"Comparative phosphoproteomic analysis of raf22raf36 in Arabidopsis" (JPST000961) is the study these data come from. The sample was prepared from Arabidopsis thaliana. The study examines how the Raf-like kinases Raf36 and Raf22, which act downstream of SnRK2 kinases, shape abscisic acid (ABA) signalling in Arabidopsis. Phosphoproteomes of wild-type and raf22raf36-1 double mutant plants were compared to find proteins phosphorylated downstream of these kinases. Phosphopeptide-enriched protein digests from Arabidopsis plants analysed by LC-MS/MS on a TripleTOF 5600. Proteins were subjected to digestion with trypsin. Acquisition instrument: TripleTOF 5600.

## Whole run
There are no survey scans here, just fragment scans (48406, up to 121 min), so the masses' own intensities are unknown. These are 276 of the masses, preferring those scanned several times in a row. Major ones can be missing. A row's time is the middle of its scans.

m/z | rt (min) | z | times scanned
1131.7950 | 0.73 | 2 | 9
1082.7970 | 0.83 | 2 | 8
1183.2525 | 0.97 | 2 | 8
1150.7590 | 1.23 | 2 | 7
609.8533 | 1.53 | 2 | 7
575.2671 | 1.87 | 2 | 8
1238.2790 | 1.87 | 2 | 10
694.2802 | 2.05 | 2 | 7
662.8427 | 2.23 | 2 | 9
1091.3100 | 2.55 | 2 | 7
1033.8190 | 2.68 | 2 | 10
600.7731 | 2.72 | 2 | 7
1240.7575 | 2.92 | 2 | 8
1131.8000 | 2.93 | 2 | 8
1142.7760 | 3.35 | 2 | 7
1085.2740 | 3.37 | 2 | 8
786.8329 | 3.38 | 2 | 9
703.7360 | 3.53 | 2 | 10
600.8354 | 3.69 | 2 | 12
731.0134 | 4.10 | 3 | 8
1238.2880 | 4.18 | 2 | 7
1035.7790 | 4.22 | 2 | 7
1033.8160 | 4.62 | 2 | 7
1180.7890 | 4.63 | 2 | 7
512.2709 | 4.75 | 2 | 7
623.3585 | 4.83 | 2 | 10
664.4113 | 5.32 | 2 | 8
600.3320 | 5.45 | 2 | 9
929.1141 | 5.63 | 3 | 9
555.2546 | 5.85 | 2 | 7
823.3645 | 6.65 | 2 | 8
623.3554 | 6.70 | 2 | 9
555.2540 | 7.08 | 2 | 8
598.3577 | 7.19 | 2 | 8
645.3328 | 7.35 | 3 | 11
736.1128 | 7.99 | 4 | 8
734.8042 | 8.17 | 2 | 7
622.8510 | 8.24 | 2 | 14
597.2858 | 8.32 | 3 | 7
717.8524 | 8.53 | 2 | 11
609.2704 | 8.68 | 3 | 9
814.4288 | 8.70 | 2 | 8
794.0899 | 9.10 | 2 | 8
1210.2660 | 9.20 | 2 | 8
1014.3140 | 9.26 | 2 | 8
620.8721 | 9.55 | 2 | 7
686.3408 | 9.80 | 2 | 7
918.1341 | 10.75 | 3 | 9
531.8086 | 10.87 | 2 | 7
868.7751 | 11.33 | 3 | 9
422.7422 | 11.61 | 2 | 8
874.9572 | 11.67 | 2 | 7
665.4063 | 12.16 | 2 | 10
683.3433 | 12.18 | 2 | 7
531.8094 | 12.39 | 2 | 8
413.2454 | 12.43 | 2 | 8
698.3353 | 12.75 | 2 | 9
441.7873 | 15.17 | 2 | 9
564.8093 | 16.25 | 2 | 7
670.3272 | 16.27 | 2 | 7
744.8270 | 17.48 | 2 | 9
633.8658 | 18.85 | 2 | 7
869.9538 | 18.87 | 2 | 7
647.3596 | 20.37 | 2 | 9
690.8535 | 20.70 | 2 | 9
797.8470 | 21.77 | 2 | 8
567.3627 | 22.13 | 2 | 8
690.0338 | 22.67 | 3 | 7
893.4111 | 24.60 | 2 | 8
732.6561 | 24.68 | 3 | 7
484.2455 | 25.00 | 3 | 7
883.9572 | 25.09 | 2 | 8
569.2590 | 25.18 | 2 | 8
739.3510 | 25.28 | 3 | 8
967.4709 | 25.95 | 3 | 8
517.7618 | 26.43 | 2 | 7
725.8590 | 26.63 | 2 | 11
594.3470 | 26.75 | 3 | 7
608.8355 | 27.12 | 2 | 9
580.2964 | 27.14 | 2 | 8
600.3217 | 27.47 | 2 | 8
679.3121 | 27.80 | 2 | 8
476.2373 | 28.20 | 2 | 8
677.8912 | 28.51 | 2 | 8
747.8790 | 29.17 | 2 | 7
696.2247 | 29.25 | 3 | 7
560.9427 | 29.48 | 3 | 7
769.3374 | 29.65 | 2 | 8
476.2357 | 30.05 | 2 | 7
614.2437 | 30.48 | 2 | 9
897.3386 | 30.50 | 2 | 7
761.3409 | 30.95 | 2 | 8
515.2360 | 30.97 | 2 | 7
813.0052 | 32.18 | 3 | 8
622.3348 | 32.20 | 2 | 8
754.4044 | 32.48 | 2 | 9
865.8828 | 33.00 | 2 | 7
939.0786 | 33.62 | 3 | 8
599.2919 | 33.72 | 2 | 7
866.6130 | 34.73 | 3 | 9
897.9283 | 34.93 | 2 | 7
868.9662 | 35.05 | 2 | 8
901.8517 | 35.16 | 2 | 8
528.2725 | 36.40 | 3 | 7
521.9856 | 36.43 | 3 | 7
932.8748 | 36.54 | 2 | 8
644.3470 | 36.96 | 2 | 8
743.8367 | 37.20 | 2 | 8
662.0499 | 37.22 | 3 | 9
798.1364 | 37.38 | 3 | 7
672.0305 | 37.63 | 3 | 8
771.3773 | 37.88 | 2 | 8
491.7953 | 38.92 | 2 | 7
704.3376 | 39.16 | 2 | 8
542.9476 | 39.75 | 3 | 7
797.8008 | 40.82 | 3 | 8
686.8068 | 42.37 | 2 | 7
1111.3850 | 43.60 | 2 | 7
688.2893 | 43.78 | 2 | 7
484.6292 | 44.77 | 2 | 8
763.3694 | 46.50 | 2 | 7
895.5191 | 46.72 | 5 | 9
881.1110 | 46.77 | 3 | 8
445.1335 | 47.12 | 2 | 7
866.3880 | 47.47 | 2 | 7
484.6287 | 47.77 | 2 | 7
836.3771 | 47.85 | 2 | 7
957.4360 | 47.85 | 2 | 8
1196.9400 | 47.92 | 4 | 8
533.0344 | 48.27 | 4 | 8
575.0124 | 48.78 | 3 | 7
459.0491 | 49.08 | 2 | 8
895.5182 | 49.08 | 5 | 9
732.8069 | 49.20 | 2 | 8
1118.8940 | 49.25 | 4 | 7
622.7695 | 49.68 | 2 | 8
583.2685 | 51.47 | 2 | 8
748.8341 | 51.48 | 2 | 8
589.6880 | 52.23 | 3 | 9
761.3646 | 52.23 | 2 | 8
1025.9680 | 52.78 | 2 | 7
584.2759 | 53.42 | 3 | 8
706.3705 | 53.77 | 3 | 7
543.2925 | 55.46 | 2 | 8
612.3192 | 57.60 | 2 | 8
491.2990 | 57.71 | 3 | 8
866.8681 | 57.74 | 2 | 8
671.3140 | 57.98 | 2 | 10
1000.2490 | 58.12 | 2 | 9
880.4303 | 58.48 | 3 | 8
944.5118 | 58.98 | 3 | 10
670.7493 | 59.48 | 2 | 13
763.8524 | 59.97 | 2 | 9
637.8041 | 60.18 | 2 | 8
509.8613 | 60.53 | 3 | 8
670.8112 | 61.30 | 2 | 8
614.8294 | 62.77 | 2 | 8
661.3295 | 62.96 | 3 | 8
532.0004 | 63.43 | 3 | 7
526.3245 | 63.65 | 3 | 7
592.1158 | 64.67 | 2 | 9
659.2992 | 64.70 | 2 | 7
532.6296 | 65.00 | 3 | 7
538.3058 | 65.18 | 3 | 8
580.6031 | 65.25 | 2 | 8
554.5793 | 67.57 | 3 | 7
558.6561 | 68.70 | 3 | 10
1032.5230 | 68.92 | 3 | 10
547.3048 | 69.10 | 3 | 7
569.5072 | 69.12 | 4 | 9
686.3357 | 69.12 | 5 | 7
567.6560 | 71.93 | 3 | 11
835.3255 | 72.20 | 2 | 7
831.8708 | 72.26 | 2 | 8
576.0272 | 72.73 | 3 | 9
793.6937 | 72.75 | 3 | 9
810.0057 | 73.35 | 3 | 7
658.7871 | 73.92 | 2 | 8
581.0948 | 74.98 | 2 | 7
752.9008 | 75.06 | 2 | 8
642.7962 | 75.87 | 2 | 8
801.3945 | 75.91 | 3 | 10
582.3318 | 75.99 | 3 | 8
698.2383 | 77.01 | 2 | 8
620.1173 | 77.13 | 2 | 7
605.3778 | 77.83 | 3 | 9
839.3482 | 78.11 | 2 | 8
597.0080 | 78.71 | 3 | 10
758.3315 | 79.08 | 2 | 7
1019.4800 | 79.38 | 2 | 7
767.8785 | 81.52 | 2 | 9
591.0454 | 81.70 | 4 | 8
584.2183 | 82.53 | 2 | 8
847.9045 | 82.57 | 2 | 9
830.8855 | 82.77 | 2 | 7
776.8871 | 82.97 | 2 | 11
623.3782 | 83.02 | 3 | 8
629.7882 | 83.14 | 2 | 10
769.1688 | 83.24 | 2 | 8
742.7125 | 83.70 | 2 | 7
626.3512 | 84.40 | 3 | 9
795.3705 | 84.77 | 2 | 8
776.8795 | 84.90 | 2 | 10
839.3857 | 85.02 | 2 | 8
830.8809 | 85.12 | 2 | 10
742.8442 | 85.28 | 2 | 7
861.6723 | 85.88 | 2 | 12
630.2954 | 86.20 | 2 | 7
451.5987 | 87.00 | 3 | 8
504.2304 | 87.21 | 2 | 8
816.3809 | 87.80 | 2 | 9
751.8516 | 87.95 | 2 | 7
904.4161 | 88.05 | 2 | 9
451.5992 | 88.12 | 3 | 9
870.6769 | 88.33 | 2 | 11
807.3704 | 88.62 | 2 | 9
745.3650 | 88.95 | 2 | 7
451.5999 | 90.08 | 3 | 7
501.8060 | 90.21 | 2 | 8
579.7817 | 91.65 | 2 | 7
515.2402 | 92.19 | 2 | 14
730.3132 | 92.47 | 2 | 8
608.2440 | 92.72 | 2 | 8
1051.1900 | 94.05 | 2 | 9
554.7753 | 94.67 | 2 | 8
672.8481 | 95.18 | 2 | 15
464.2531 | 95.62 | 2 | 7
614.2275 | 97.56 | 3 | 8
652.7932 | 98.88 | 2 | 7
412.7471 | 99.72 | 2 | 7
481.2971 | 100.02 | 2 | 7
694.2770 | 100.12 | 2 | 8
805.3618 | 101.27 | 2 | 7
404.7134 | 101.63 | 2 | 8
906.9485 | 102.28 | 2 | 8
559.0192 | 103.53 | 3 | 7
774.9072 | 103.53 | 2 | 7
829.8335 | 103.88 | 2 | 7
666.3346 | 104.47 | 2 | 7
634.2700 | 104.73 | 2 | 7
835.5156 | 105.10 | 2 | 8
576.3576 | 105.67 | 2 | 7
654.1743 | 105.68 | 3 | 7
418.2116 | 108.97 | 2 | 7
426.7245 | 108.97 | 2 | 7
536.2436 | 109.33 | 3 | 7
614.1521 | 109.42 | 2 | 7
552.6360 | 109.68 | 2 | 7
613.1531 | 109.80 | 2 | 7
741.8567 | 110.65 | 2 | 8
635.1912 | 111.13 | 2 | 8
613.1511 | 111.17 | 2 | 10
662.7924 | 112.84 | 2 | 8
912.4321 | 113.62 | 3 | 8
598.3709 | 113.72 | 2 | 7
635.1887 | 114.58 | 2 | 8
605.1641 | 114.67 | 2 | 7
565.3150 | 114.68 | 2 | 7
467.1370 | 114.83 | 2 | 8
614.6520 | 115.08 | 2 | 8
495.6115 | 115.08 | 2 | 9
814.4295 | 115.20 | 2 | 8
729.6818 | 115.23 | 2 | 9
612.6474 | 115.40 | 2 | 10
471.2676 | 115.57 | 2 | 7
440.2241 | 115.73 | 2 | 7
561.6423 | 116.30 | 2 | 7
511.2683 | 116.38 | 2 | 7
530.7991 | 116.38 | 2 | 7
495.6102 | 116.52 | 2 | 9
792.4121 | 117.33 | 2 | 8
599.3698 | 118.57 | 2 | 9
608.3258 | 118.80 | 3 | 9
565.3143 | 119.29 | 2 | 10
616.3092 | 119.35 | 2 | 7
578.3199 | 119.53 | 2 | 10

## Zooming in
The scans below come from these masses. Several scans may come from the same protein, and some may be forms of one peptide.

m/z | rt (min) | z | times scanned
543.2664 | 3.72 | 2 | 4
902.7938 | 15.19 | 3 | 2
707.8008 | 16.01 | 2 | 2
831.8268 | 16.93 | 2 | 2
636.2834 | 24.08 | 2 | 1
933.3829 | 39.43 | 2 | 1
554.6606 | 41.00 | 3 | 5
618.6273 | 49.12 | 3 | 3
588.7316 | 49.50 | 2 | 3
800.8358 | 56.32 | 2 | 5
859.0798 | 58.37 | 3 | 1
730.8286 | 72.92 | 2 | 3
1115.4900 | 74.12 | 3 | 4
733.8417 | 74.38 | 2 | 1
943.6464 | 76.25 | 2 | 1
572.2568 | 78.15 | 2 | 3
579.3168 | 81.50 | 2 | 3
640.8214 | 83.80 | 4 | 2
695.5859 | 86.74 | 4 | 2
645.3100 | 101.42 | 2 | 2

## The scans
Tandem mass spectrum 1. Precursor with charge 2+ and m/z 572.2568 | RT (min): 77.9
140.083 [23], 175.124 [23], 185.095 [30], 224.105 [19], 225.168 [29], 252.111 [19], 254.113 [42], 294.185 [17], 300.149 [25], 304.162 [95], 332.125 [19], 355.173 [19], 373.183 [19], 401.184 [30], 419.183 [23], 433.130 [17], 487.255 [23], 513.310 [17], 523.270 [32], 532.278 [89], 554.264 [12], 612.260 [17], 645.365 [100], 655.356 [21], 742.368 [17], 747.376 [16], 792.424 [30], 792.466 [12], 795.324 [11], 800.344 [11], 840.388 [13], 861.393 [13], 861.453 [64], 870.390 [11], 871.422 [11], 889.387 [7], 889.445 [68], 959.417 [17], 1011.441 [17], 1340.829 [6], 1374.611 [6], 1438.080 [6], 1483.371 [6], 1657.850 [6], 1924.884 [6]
Proposed sequence: SPS(ph)FILDER
Confidence: 0.99
Next best: none close
Protein: Translation initiation factor eIF2B subunit alpha (At1g72340, A0A1P8AVS2)
Annotation: 185.10 b2, 254.11 b3-H3PO4, 304.16 y2, 401.18 b4-H3PO4, 419.18 y3, 523.27 prec-H3PO4^2, 532.28 y4, 645.37 y5, 742.37 b7-H3PO4, 792.42 y6, 861.45 y7-H3PO4, 871.42 b8-H3PO4, 959.42 y7

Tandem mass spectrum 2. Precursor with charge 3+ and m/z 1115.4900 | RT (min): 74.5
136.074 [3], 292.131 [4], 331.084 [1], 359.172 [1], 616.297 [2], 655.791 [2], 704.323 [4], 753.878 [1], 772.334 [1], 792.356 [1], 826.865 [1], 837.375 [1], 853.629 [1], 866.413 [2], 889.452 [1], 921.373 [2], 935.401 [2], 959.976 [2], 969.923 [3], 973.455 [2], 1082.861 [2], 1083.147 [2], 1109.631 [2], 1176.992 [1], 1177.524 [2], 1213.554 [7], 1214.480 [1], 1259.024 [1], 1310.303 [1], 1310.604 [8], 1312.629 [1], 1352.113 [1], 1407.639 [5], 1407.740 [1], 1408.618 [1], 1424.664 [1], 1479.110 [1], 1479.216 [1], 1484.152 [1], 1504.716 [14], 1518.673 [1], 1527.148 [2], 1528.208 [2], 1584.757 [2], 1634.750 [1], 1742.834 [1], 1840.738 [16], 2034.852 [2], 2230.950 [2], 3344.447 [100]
Proposed sequence: YQSTY(ph)EGYGSPIREEPPPPYSYSEPQSR
Confidence: 0.35
Next best: YQSTYEGY(ph)GSPIREEPPPPYSYSEPQSR, probability 0.20; YQSTYEGYGS(ph)PIREEPPPPYSYSEPQSR, probability 0.20; YQS(ph)TYEGYGSPIREEPPPPYSYSEPQSR, probability 0.10
Positional isomers that this scan does not fully resolve.
Protein: SH3 domain-containing protein (TASH3, F4IL68)
Annotation (top candidate): 136.07 immonium Y, 292.13 b2, 616.30 y5, 704.32 y12^2, 866.41 y7, 1213.55 y10, 1310.60 y11, 1407.64 y12, 1504.72 y13, 1518.67 y26-NH3^2, 1527.15 y26^2, 1840.74 b15, 2034.85 b17, 3344.45 prec

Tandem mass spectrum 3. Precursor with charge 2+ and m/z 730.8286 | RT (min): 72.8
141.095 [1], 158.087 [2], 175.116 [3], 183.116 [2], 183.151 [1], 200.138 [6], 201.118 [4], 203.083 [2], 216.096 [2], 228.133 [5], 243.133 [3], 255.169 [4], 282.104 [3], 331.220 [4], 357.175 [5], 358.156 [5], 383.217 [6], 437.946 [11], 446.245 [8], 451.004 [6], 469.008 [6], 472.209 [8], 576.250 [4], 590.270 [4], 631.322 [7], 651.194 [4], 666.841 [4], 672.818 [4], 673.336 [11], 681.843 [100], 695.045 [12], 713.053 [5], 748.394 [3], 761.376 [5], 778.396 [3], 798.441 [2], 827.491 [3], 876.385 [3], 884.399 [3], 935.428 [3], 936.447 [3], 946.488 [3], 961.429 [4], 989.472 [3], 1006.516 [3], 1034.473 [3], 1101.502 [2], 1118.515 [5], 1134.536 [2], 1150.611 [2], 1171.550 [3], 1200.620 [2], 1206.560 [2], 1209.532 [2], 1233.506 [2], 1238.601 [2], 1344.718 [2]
Proposed sequence: NIEDIFSSGS(ph)RR
Confidence: 0.45
Next best: NIEDIFSS(ph)GSRR, probability 0.30; NIEDIFS(ph)SGSRR, probability 0.25
Positional isomers that this scan does not fully resolve.
Protein: ABC transporter G family member 36 (ABCG36, Q9XIE2)
Annotation (top candidate): 175.12 y1, 200.14 a2, 228.13 b2, 243.13 internal IE, 331.22 y2, 357.18 b3, 446.25 y8-H3PO4^2, 472.21 b4, 631.32 y6-H3PO4, 681.84 prec-H3PO4^2, 778.40 y7-H3PO4, 876.39 y7, 989.47 y8, 1006.52 y9-H3PO4, 1233.51 y10

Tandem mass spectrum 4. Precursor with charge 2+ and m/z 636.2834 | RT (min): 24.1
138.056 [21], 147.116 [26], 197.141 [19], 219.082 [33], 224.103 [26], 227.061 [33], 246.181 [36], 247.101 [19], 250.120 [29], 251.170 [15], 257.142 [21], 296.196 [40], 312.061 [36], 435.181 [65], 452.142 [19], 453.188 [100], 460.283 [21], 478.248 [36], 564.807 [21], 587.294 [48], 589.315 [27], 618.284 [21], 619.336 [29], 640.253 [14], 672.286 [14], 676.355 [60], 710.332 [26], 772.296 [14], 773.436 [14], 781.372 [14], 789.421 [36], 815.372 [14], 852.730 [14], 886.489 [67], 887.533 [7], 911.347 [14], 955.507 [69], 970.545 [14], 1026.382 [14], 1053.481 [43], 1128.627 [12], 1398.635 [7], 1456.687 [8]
Proposed sequence: AM(ox)S(ph)PISEVDVK
Confidence: 0.99
Next best: none close
Protein: Transcription factor bHLH122 (BHLH122, Q9C690)
Annotation: 219.08 b2, 246.18 y2, 460.28 y4, 587.29 prec-H3PO4^2, 589.32 y5, 676.36 y6, 789.42 y7, 886.49 y8, 911.35 b8, 955.51 y9-H3PO4, 1026.38 b9, 1053.48 y9

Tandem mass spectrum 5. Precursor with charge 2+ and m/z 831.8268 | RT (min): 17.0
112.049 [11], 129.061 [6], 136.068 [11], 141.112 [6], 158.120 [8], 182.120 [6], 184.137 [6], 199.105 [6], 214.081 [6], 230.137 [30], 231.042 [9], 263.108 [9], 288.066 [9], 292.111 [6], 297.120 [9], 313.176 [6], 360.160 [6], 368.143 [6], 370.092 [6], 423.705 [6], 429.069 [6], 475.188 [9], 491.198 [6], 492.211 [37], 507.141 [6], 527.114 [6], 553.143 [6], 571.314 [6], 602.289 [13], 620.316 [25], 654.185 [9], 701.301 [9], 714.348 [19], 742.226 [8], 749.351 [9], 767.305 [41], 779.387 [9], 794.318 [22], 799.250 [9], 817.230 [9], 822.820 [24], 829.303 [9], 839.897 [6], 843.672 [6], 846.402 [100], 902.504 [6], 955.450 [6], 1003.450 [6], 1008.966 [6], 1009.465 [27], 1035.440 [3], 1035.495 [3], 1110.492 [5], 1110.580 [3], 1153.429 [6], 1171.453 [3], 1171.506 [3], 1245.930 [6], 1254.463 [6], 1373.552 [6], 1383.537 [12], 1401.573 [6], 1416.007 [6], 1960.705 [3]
Proposed sequence: SGC(gsh)TYPEKPDFN
Confidence: 0.90
Next best: none close
Protein: Adenosine kinase 1 (ADK1, Q9SF85) (or a close relative)
Annotation: 263.11 y2-NH3, 360.16 internal PDF, 423.71 y7^2, 475.19 y4-NH3, 492.21 y4, 553.14 b3, 602.29 y5-H2O, 620.32 y5, 654.19 b4, 714.35 internal PEKPDF, 749.35 y6, 799.25 b5-H2O, 822.82 prec-H2O^2, 846.40 y7, 1009.47 y8, 1153.43 b8-H2O, 1171.45 b8, 1383.54 b10

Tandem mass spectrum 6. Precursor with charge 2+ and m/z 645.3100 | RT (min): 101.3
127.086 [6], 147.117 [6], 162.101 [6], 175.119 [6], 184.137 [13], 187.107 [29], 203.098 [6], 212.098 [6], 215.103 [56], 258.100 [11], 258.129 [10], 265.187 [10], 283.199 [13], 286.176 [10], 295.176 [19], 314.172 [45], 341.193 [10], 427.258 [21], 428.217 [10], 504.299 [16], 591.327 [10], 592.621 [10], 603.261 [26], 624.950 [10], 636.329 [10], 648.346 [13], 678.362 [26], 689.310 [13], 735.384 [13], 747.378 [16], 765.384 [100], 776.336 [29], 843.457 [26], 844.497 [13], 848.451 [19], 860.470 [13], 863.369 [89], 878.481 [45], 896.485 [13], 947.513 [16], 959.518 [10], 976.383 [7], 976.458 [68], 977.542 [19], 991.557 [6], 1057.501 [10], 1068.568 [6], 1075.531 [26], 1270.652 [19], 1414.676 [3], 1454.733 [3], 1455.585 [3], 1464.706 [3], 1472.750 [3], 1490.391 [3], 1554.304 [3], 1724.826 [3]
Proposed sequence: DVVLSSSS(ph)FLR
Confidence: 0.90
Next best: DVVLSSS(ph)SFLR, probability 0.10
Positional isomers that this scan does not fully resolve.
Protein: Casein kinase 1-like protein 2 (CKL2, Q9CAI5)
Annotation (top candidate): 175.12 y1, 187.11 a2, 215.10 b2, 286.18 a3, 314.17 b3, 427.26 b4, 504.30 y4-H3PO4, 591.33 y5-H3PO4, 678.36 y6-H3PO4, 689.31 y5, 765.38 y7-H3PO4, 776.34 y6, 863.37 y7, 878.48 y8-H3PO4, 976.46 y8, 977.54 y9-H3PO4, 1057.50 y9-H2O, 1075.53 y9

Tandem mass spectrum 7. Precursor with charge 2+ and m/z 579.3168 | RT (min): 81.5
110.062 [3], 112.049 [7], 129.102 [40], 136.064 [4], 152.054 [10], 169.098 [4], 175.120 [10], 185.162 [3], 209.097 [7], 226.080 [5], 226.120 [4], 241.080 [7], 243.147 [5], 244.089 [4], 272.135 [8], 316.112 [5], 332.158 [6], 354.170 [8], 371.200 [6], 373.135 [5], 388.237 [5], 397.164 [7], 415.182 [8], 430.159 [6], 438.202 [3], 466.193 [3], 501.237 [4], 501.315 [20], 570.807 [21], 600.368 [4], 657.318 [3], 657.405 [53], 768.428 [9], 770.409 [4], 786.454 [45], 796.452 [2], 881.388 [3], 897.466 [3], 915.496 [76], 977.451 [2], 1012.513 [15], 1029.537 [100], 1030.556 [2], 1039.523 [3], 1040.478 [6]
Proposed sequence: KNEEGVIVNR
Confidence: 0.99
Next best: none close
Protein: Ferredoxin--NADP reductase, leaf isozyme 2, chloroplastic (LFNR2, Q8W493)
Annotation: 175.12 y1, 226.12 b2-NH3, 243.15 b2, 272.14 y2-NH3, 354.17 b3-H2O, 371.20 y3-NH3, 373.14 internal NEE, 388.24 y3, 415.18 internal EEGV, 430.16 internal NEEG, 501.24 b4, 501.32 y4, 570.81 prec-NH3^2, 657.32 b6, 657.41 y6, 768.43 y7-H2O, 770.41 b7, 786.45 y7, 897.47 y8-H2O, 915.50 y8, 1012.51 y9-NH3, 1029.54 y9

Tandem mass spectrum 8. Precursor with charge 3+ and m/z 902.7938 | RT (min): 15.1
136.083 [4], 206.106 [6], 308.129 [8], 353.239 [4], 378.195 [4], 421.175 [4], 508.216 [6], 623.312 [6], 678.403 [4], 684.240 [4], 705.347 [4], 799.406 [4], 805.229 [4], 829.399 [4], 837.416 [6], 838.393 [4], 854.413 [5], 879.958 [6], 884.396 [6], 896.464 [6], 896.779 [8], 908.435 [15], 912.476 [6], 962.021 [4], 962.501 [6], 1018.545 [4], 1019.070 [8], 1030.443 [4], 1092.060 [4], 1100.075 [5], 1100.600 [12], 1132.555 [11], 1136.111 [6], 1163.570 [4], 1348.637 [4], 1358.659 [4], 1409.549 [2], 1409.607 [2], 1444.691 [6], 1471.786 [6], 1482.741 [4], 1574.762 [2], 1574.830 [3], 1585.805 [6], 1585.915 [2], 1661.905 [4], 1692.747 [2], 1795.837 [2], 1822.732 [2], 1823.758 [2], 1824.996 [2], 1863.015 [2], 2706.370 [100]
Proposed sequence: SGYEAYLVTHNLLISHAEAVEAYR
Confidence: 0.99
Next best: none close
Protein: Beta-glucosidase 23 (BGLU23, Q9SR37)
Annotation: 308.13 b3, 623.31 y11^2, 837.42 y7, 896.78 prec-H2O^3, 908.44 y8, 912.48 y16^2, 962.02 y17^2, 1018.55 y18^2, 1100.08 y19^2, 1132.56 y10, 1348.64 b12, 1444.69 b13-NH3, 1471.79 y13, 1574.83 b14, 1585.81 y14

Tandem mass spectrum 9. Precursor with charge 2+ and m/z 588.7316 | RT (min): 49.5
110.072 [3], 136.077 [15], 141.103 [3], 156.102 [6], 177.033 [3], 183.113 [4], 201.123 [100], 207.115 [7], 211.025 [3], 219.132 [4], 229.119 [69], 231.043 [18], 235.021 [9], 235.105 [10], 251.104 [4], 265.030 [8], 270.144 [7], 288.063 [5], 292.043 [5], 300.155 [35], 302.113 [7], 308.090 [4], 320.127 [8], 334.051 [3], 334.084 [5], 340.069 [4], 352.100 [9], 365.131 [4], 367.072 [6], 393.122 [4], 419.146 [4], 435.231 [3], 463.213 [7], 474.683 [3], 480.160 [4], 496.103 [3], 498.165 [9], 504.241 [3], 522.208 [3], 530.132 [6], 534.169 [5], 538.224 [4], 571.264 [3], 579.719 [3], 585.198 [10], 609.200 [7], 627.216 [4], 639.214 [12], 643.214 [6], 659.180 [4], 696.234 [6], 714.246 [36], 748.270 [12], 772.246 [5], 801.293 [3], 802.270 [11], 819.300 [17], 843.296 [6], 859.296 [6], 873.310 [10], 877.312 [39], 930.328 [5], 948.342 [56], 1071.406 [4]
Proposed sequence: DLAYSC(gsh)LS
Confidence: 0.90
Next best: none close
Protein: Malate dehydrogenase 1, cytoplasmic (MDH1, P93819) (or a close relative)
Annotation: 136.08 immonium Y, 201.12 a2, 219.13 y2, 229.12 b2, 235.11 internal AY, 251.10 internal YS, 300.16 b3, 463.21 b4, 579.72 prec-H2O^2, 609.20 y3-H2O, 627.22 y3, 659.18 internal YSC(gsh), 696.23 y4-H2O, 714.25 y4, 859.30 y5-H2O, 877.31 y5, 930.33 y6-H2O, 948.34 y6, 1071.41 b7

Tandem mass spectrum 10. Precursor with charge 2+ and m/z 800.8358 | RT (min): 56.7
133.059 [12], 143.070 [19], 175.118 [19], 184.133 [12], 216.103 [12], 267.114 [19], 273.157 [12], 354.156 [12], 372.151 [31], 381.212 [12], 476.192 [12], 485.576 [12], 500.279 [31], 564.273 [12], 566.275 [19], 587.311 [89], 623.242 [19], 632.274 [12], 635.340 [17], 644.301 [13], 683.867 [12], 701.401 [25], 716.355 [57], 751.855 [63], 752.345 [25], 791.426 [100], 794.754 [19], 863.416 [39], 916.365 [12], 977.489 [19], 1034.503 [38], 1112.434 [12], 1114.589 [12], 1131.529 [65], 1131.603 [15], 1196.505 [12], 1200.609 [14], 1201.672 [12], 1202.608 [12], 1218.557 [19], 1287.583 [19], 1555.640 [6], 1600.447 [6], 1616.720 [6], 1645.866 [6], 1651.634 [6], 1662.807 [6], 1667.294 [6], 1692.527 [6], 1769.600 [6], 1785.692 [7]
Proposed sequence: TNSS(ph)PGNFESPLDR
Confidence: 0.50
Next best: TNS(ph)SPGNFESPLDR, probability 0.45
Positional isomers that this scan does not fully resolve.
Protein: Trafficking protein particle complex II-specific subunit 130 homolog (TRS130, F4K0C4)
Annotation (top candidate): 175.12 y1, 372.15 b4-H3PO4, 500.28 y4, 566.28 y10^2, 587.31 y5, 644.30 y12-H3PO4^2, 716.36 y6, 751.86 prec-H3PO4^2, 863.42 y7, 916.37 b9-H3PO4, 1034.50 y9, 1131.53 y10, 1287.58 y12-H3PO4

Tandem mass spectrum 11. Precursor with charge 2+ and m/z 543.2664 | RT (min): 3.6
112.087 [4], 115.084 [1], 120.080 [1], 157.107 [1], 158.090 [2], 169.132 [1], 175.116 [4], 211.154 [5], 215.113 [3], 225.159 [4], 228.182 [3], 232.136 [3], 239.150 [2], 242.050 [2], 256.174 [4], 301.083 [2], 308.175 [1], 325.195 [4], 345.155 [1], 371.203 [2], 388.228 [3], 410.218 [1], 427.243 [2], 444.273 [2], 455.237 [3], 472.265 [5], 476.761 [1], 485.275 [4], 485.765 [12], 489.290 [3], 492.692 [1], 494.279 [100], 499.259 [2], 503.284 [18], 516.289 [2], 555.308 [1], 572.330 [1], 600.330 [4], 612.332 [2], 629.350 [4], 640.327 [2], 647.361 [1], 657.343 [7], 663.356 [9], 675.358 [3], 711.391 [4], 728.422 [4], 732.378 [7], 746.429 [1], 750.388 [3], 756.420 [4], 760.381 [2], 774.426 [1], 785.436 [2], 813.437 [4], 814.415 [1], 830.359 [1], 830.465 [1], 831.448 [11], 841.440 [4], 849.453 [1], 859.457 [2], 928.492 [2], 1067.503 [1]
Proposed sequence: RVS(ph)FQGVGR
Confidence: 0.99
Next best: none close
Protein: Plant UBX domain-containing protein 4 (PUX4, Q8RWU7)
Annotation: 112.09 immonium R-NH3, 120.08 immonium F, 157.11 y1-H2O, 158.09 y1-NH3, 175.12 y1, 215.11 y2-NH3, 228.18 a2, 232.14 y2, 239.15 b2-NH3, 256.17 b2, 325.20 b3-H3PO4, 371.20 y4-NH3, 388.23 y4, 472.27 b4-H3PO4, 494.28 prec-H3PO4^2, 499.26 y5-NH3, 516.29 y5, 600.33 b5-H3PO4, 657.34 b6-H3PO4, 663.36 y6, 732.38 y7-H3PO4, 756.42 b7-H3PO4, 813.44 b8-H3PO4, 830.36 y7, 831.45 y8-H3PO4

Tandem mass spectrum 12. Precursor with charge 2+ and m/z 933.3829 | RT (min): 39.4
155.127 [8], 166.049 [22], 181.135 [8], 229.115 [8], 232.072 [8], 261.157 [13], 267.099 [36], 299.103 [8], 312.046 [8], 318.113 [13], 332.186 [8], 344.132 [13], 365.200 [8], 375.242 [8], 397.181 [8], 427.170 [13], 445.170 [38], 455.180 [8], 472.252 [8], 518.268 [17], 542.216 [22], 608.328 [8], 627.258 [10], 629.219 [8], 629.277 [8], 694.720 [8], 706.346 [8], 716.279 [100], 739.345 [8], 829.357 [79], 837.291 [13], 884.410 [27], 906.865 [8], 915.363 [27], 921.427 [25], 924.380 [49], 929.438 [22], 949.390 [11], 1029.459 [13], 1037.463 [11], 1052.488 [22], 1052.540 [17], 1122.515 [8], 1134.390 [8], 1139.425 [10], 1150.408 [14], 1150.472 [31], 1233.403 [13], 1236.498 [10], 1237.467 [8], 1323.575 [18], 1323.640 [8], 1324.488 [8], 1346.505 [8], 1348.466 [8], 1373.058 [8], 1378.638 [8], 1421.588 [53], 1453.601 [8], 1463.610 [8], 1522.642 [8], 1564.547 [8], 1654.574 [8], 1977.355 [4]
Proposed sequence: DNNTPS(ph)QSIISSSTSTM(ox)
Confidence: 0.55
Next best: DNNTPSQS(ph)IISSSTSTM(ox), probability 0.40
Positional isomers that this scan does not fully resolve.
Protein: 26S proteasome non-ATPase regulatory subunit 3 homolog A (RPN3A, Q9LNU4)
Annotation (top candidate): 267.10 y2, 445.17 b4, 455.18 y4, 542.22 b5, 716.28 y7, 829.36 y8, 837.29 b7, 924.38 prec-H2O^2, 1029.46 y10, 1052.49 b10-H3PO4, 1150.47 b10, 1421.59 y13, 1522.64 y14

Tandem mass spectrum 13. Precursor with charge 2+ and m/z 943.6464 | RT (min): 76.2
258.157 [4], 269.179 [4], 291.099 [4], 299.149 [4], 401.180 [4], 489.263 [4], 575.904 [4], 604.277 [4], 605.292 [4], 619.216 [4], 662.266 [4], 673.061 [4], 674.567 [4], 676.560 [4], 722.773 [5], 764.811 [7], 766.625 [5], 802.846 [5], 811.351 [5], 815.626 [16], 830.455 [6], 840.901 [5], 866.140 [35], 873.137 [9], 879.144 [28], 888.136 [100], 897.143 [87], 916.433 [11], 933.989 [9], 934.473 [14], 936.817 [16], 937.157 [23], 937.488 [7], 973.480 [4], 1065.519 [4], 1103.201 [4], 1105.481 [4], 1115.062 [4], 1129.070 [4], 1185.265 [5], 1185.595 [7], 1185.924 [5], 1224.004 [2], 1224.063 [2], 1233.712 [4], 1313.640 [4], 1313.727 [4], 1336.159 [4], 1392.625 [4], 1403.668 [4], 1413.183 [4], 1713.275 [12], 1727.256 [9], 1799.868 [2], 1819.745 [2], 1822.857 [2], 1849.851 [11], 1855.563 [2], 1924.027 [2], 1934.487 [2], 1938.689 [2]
Proposed sequence: no reliable match

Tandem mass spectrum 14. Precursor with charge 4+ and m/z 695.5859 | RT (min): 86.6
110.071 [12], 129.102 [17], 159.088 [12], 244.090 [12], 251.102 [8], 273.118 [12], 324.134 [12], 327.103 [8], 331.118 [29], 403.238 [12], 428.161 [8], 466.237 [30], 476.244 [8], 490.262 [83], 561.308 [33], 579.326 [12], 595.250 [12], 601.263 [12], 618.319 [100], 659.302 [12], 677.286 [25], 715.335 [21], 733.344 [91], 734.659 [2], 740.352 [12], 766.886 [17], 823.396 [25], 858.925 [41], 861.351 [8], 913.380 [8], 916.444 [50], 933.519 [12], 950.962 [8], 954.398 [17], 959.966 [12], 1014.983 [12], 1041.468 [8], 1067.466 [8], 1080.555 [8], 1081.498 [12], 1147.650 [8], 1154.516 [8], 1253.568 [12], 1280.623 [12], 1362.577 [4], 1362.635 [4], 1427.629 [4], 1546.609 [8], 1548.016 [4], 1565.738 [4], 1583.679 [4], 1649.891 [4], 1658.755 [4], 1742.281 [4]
Proposed sequence: IGIAHSPAWFEAHDLADSQDGASIDR
Confidence: 0.99
Next best: none close
Protein: Beta-glucosidase 23 (BGLU23, Q9SR37)
Annotation: 110.07 immonium H, 273.12 y2-NH3, 403.24 y3, 490.26 y4, 561.31 y5, 579.33 b6, 618.32 y6, 715.34 y7-H2O, 733.34 y7, 740.35 b21^3, 823.40 b15^2, 858.93 b16^2, 916.44 b17^2, 950.96 b18-H2O^2, 959.97 b18^2, 1014.98 b19-H2O^2, 1080.56 b10, 1081.50 b20^2, 1280.62 b12, 1362.64 y13

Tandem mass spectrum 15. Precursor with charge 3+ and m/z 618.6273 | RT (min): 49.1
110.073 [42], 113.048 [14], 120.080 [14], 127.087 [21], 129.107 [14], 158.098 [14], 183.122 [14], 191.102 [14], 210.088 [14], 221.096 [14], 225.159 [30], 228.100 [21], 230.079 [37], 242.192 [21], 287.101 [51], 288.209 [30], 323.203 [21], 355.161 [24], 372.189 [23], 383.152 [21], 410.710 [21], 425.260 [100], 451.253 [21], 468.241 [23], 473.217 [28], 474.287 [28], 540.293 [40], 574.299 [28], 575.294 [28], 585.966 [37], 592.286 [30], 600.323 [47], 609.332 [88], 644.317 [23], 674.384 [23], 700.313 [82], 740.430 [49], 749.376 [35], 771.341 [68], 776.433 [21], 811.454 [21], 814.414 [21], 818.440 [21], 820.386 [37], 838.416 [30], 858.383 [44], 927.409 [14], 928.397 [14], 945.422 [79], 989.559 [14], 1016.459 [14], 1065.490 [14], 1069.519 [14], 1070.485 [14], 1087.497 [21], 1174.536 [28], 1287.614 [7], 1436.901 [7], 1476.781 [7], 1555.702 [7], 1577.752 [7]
Proposed sequence: KLS(ph)SALSAASSAC(cam)DHIR
Confidence: 0.65
Next best: KLSS(ph)ALSAASSAC(cam)DHIR, probability 0.35
Positional isomers that this scan does not fully resolve.
Protein: Malate dehydrogenase 1, cytoplasmic (MDH1, P93819) (or a close relative)
Annotation (top candidate): 110.07 immonium H, 225.16 b2-NH3, 425.26 y3, 473.22 y8^2, 540.29 y4, 585.97 prec-H3PO4^3, 644.32 y12^2, 700.31 y5, 740.43 b8-H3PO4, 811.45 b9-H3PO4, 820.39 b8-H2O, 838.42 b8, 858.38 y7, 927.41 y8-H2O, 928.40 y8-NH3, 945.42 y8, 1016.46 y9, 1065.49 b11-H2O, 1070.49 y10-NH3, 1087.50 y10, 1174.54 y11, 1287.61 y12

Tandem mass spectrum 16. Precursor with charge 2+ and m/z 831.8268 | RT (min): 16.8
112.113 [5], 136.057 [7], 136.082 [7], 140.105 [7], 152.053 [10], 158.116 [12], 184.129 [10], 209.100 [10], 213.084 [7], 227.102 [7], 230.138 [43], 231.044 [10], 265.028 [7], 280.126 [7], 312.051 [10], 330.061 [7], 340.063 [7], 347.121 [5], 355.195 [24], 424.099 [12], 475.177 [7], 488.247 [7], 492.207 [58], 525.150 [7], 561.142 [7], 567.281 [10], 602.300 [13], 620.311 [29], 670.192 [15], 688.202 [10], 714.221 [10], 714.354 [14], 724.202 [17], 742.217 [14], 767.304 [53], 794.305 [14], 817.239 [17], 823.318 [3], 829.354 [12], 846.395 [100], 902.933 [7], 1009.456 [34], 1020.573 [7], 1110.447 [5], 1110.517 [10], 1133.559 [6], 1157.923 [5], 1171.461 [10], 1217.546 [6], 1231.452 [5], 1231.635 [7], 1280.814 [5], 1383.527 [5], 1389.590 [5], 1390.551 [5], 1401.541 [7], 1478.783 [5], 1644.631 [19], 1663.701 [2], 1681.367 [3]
The same precursor as scan 5 and at about the same time. The peaks in common include that scan's b8, b10, y4, y5, y7 and y8.
Proposed sequence: SGC(gsh)TYPEKPDFN
Confidence: 0.85
Next best: none close
Protein: Adenosine kinase 1 (ADK1, Q9SF85) (or a close relative)
Annotation: 280.13 y2, 355.20 internal PEK, 475.18 y4-NH3, 488.25 internal KPDF, 492.21 y4, 525.15 a3, 602.30 y5-H2O, 620.31 y5, 817.24 b5, 823.32 prec-NH3^2, 846.40 y7, 1009.46 y8, 1110.52 y9, 1171.46 b8, 1383.53 b10

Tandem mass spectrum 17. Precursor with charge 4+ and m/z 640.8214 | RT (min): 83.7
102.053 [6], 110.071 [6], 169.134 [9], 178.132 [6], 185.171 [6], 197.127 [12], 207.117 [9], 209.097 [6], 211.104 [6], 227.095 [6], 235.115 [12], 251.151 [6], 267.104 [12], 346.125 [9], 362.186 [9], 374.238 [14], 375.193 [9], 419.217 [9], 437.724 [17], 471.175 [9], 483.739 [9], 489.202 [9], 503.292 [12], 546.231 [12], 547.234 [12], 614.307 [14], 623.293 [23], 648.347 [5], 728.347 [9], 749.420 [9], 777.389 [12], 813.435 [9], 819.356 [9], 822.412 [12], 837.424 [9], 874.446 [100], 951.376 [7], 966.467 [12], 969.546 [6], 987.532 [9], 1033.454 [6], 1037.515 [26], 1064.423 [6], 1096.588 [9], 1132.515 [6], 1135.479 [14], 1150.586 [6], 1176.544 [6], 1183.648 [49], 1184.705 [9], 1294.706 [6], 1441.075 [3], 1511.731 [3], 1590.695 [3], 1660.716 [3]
Proposed sequence: LSGYHT(ph)PVEAIEPVIPHHELGGK
Confidence: 0.65
Next best: LS(ph)GYHTPVEAIEPVIPHHELGGK, probability 0.20
Positional isomers that this scan does not fully resolve.
Protein: Enhancer of mRNA-decapping protein 4 (VCS, Q9LTT8)
Annotation (top candidate): 102.05 immonium E, 110.07 immonium H, 169.13 internal PV-CO, 197.13 internal PV, 374.24 y4, 419.22 b8-H3PO4^2, 437.72 y8^2, 483.74 b9-H3PO4^2, 648.35 y12-NH3^2, 777.39 y7, 813.44 y15^2, 837.42 b8-H3PO4, 874.45 y8, 966.47 b9-H3PO4, 987.53 y9, 1037.52 b10-H3PO4, 1064.42 b9, 1135.48 b10, 1150.59 b11-H3PO4, 1183.65 y11, 1294.71 y12-H2O

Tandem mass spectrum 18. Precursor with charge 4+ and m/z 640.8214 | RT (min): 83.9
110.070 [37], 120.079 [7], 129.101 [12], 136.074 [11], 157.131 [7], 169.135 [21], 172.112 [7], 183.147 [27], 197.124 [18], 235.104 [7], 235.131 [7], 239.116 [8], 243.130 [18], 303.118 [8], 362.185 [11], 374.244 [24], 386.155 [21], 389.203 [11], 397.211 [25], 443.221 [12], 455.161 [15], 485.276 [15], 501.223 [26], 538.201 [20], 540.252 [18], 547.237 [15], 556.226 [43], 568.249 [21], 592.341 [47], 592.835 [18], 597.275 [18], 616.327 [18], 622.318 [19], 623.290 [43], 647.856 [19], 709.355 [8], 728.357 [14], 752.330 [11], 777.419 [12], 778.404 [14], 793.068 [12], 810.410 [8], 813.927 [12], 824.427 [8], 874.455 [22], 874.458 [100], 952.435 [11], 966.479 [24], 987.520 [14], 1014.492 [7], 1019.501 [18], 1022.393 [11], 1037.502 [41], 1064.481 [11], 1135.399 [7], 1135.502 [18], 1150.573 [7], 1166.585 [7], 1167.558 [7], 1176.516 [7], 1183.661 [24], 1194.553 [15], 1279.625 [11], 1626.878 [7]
Proposed sequence: LSGYHT(ph)PVEAIEPVIPHHELGGK
Confidence: 0.50
Next best: LS(ph)GYHTPVEAIEPVIPHHELGGK, probability 0.35; LSGY(ph)HTPVEAIEPVIPHHELGGK, probability 0.05
Positional isomers that this scan does not fully resolve.
Protein: Enhancer of mRNA-decapping protein 4 (VCS, Q9LTT8)
Annotation (top candidate): 110.07 immonium H, 136.07 immonium Y, 374.24 y4, 389.20 y7^2, 397.21 internal PVEA, 485.28 y5-H2O, 501.22 internal PHHE, 540.25 b5-H2O, 568.25 b10^2, 592.34 y11^2, 616.33 prec-H3PO4^4, 647.86 y12-H2O^2, 777.42 y7, 874.46 y8, 966.48 b9-H3PO4, 987.52 y9, 1037.50 b10-H3PO4, 1135.50 b10, 1150.57 b20^2, 1183.66 y11, 1279.63 b12-H3PO4

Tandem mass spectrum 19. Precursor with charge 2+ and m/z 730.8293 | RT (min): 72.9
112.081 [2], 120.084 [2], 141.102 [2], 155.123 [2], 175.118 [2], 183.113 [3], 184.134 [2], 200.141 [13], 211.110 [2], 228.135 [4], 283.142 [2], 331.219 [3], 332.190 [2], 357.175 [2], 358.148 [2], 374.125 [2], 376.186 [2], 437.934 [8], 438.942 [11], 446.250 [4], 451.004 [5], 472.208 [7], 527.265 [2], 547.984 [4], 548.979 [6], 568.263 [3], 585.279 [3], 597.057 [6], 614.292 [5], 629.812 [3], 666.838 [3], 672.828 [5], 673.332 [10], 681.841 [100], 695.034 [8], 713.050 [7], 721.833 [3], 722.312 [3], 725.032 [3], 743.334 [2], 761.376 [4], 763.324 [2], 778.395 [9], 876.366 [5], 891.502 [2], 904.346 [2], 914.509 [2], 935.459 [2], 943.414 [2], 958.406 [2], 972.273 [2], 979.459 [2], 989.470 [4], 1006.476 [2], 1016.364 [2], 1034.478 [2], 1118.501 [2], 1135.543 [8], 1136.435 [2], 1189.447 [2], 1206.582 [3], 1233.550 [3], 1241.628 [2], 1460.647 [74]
Proposed sequence: NIEDIFSSGS(ph)RR
Confidence: 0.50
Next best: NIEDIFSS(ph)GSRR, probability 0.25; NIEDIFS(ph)SGSRR, probability 0.20
Positional isomers that this scan does not fully resolve.
Protein: ABC transporter G family member 36 (ABCG36, Q9XIE2)
Annotation (top candidate): 175.12 y1, 200.14 a2, 211.11 b2-NH3, 228.14 b2, 331.22 y2, 357.18 b3, 376.19 internal DIF, 446.25 y8-H3PO4^2, 472.21 b4, 568.26 b5-NH3, 585.28 b5, 681.84 prec-H3PO4^2, 721.83 prec-H2O^2, 722.31 prec-NH3^2, 778.40 y7-H3PO4, 876.37 y7, 989.47 y8, 1135.54 y10-H3PO4, 1233.55 y10, 1460.65 prec

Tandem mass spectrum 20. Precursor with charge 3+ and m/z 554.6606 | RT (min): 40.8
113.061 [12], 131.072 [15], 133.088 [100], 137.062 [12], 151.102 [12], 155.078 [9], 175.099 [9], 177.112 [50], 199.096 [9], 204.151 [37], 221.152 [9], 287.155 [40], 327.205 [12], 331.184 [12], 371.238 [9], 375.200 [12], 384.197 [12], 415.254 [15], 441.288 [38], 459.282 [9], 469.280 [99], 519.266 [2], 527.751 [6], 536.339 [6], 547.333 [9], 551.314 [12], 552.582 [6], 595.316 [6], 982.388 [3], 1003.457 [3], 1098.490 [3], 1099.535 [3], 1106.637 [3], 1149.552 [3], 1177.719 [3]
Proposed sequence: unidentified

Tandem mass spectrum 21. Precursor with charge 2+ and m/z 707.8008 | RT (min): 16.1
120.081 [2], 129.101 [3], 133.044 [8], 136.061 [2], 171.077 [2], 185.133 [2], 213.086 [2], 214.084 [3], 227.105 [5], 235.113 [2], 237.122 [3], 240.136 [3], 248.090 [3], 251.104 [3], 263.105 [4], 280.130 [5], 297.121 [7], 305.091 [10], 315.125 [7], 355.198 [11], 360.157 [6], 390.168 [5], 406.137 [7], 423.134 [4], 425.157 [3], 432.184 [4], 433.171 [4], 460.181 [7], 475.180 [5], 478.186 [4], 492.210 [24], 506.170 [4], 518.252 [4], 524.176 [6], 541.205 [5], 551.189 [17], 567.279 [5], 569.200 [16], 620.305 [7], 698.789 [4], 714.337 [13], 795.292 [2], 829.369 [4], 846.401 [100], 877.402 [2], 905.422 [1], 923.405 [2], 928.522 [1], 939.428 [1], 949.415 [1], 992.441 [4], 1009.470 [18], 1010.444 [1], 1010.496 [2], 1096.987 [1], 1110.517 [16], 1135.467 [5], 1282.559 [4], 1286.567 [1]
Relative to scan 5, the neutral mass is about 248.05 Da lighter. Recurring here: scan 5's y4, y5, y7 and y8. Moved by the same mass: scan 5's b3 to 305.09, b4 to 406.14, b8 to 923.41, b10 to 1135.47.
Proposed sequence: SGC(cam)TYPEKPDFN
Confidence: 0.99
Next best: none close
Protein: Adenosine kinase 1 (ADK1, Q9SF85) (or a close relative)
Annotation: 120.08 immonium F, 133.04 immonium C(cam), 213.09 internal PD, 227.11 internal PE, 263.11 y2-NH3, 280.13 y2, 305.09 b3, 355.20 internal PEK, 360.16 internal PDF, 390.17 internal YPE, 406.14 b4, 475.18 y4-NH3, 492.21 y4, 541.21 a5, 551.19 b5-H2O, 567.28 internal PEKPD, 569.20 b5, 620.31 y5, 698.79 prec-H2O^2, 795.29 b7, 829.37 y7-NH3, 846.40 y7, 923.41 b8, 992.44 y8-NH3, 1009.47 y8, 1110.52 y9, 1135.47 b10, 1282.56 b11

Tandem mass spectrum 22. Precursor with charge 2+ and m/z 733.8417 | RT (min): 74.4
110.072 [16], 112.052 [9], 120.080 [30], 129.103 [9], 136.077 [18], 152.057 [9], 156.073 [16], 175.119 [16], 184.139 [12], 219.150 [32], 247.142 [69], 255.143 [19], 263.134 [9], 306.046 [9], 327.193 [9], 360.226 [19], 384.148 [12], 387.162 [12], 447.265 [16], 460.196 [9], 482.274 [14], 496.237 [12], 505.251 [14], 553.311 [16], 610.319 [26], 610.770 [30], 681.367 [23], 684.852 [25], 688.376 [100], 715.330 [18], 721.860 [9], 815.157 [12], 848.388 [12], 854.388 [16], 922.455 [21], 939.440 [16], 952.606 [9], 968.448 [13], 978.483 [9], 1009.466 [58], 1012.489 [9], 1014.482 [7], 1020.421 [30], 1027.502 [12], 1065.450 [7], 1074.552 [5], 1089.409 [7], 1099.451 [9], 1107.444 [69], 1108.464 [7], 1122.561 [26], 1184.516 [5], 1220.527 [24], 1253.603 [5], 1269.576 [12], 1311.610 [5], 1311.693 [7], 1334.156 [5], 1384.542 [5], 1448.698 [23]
Proposed sequence: VFLSGDS(ph)AGANIVH
Confidence: 0.99
Next best: none close
Protein: Probable carboxylesterase 12 (CXE12, Q9SMN0)
Annotation: 110.07 immonium H, 120.08 immonium F, 219.15 a2, 247.14 b2, 255.14 y2, 360.23 b3, 447.27 b4, 482.27 y4, 553.31 y5, 610.32 y6, 610.77 y12^2, 681.37 y7, 684.85 prec-H3PO4^2, 922.46 y10-H3PO4, 1009.47 y11-H3PO4, 1020.42 y10, 1099.45 b11, 1107.44 y11, 1122.56 y12-H3PO4, 1220.53 y12, 1311.61 b13

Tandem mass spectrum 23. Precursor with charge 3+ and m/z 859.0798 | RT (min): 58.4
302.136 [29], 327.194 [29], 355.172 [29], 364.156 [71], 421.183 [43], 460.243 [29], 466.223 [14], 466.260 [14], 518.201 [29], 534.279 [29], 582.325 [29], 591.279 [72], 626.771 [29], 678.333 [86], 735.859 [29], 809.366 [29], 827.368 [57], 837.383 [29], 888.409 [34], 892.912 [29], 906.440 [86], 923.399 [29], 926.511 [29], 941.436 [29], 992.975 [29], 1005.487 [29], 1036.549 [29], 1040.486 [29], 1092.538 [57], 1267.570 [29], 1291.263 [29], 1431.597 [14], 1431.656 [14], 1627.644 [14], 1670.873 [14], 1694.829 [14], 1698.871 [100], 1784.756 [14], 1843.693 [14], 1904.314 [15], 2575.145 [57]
Proposed sequence: DGTDDPLLNVVQSESVDLSGLGC(cam)GK
Confidence: 0.90
Next best: none close
Protein: Probable carboxylesterase 12 (CXE12, Q9SMN0)
Annotation: 302.14 internal SVD, 421.18 y4, 534.28 y5, 678.33 y7, 809.37 b8-H2O, 827.37 b8, 888.41 y9-H2O, 906.44 y9, 923.40 b9-H2O, 941.44 b9, 1005.49 y10, 1036.55 y20^2, 1040.49 b10, 1092.54 y11

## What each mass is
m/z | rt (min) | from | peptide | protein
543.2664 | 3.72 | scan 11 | RVS(ph)FQGVGR | PUX4
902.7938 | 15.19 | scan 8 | SGYEAYLVTHNLLISHAEAVEAYR | BGLU23
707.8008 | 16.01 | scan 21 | SGC(cam)TYPEKPDFN | ADK1 (or a close relative)
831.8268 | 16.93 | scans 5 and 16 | SGC(gsh)TYPEKPDFN | ADK1 (or a close relative)
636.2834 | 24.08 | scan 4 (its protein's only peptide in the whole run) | AM(ox)S(ph)PISEVDVK | BHLH122 (rests on one peptide)
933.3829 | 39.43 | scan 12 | DNNTPS(ph)QSIISSSTSTM(ox) (site uncertain) | RPN3A
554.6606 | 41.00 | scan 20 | unassigned | -
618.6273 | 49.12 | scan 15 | KLS(ph)SALSAASSAC(cam)DHIR (site uncertain) | MDH1 (or a close relative)
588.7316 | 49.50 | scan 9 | DLAYSC(gsh)LS | MDH1 (or a close relative)
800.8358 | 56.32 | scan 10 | TNSS(ph)PGNFESPLDR (site uncertain) | TRS130
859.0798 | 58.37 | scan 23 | DGTDDPLLNVVQSESVDLSGLGC(cam)GK | CXE12
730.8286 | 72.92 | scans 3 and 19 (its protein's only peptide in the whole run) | NIEDIFSSGS(ph)RR (site uncertain) | ABCG36 (rests on one peptide)
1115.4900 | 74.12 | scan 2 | YQSTY(ph)EGYGSPIREEPPPPYSYSEPQSR (site uncertain) | TASH3
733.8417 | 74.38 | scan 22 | VFLSGDS(ph)AGANIVH | CXE12
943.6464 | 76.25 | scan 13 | unassigned | -
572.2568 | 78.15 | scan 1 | SPS(ph)FILDER | Translation initiation factor eIF2B subunit alpha (A0A1P8AVS2)
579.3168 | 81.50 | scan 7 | KNEEGVIVNR | LFNR2
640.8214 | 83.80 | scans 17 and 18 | LSGYHT(ph)PVEAIEPVIPHHELGGK (site uncertain) | VCS
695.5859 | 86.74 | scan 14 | IGIAHSPAWFEAHDLADSQDGASIDR | BGLU23
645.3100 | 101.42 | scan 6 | DVVLSSSS(ph)FLR (site uncertain) | CKL2

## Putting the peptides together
- Scans 8 and 14: 2 peptides of Beta-glucosidase 23 (BGLU23, Q9SR37). These scans cover residues 235-258 and 268-293 of its 524 residues.
- Scans 9 and 15: 2 peptides of Malate dehydrogenase 1, cytoplasmic (MDH1, P93819). These scans cover residues 240-256 and 325-332 of its 332 residues. Each could also come from a close relative.
- Scans 22 and 23: 2 peptides of Probable carboxylesterase 12 (CXE12, Q9SMN0). These scans cover residues 156-169 and 232-256 of its 324 residues.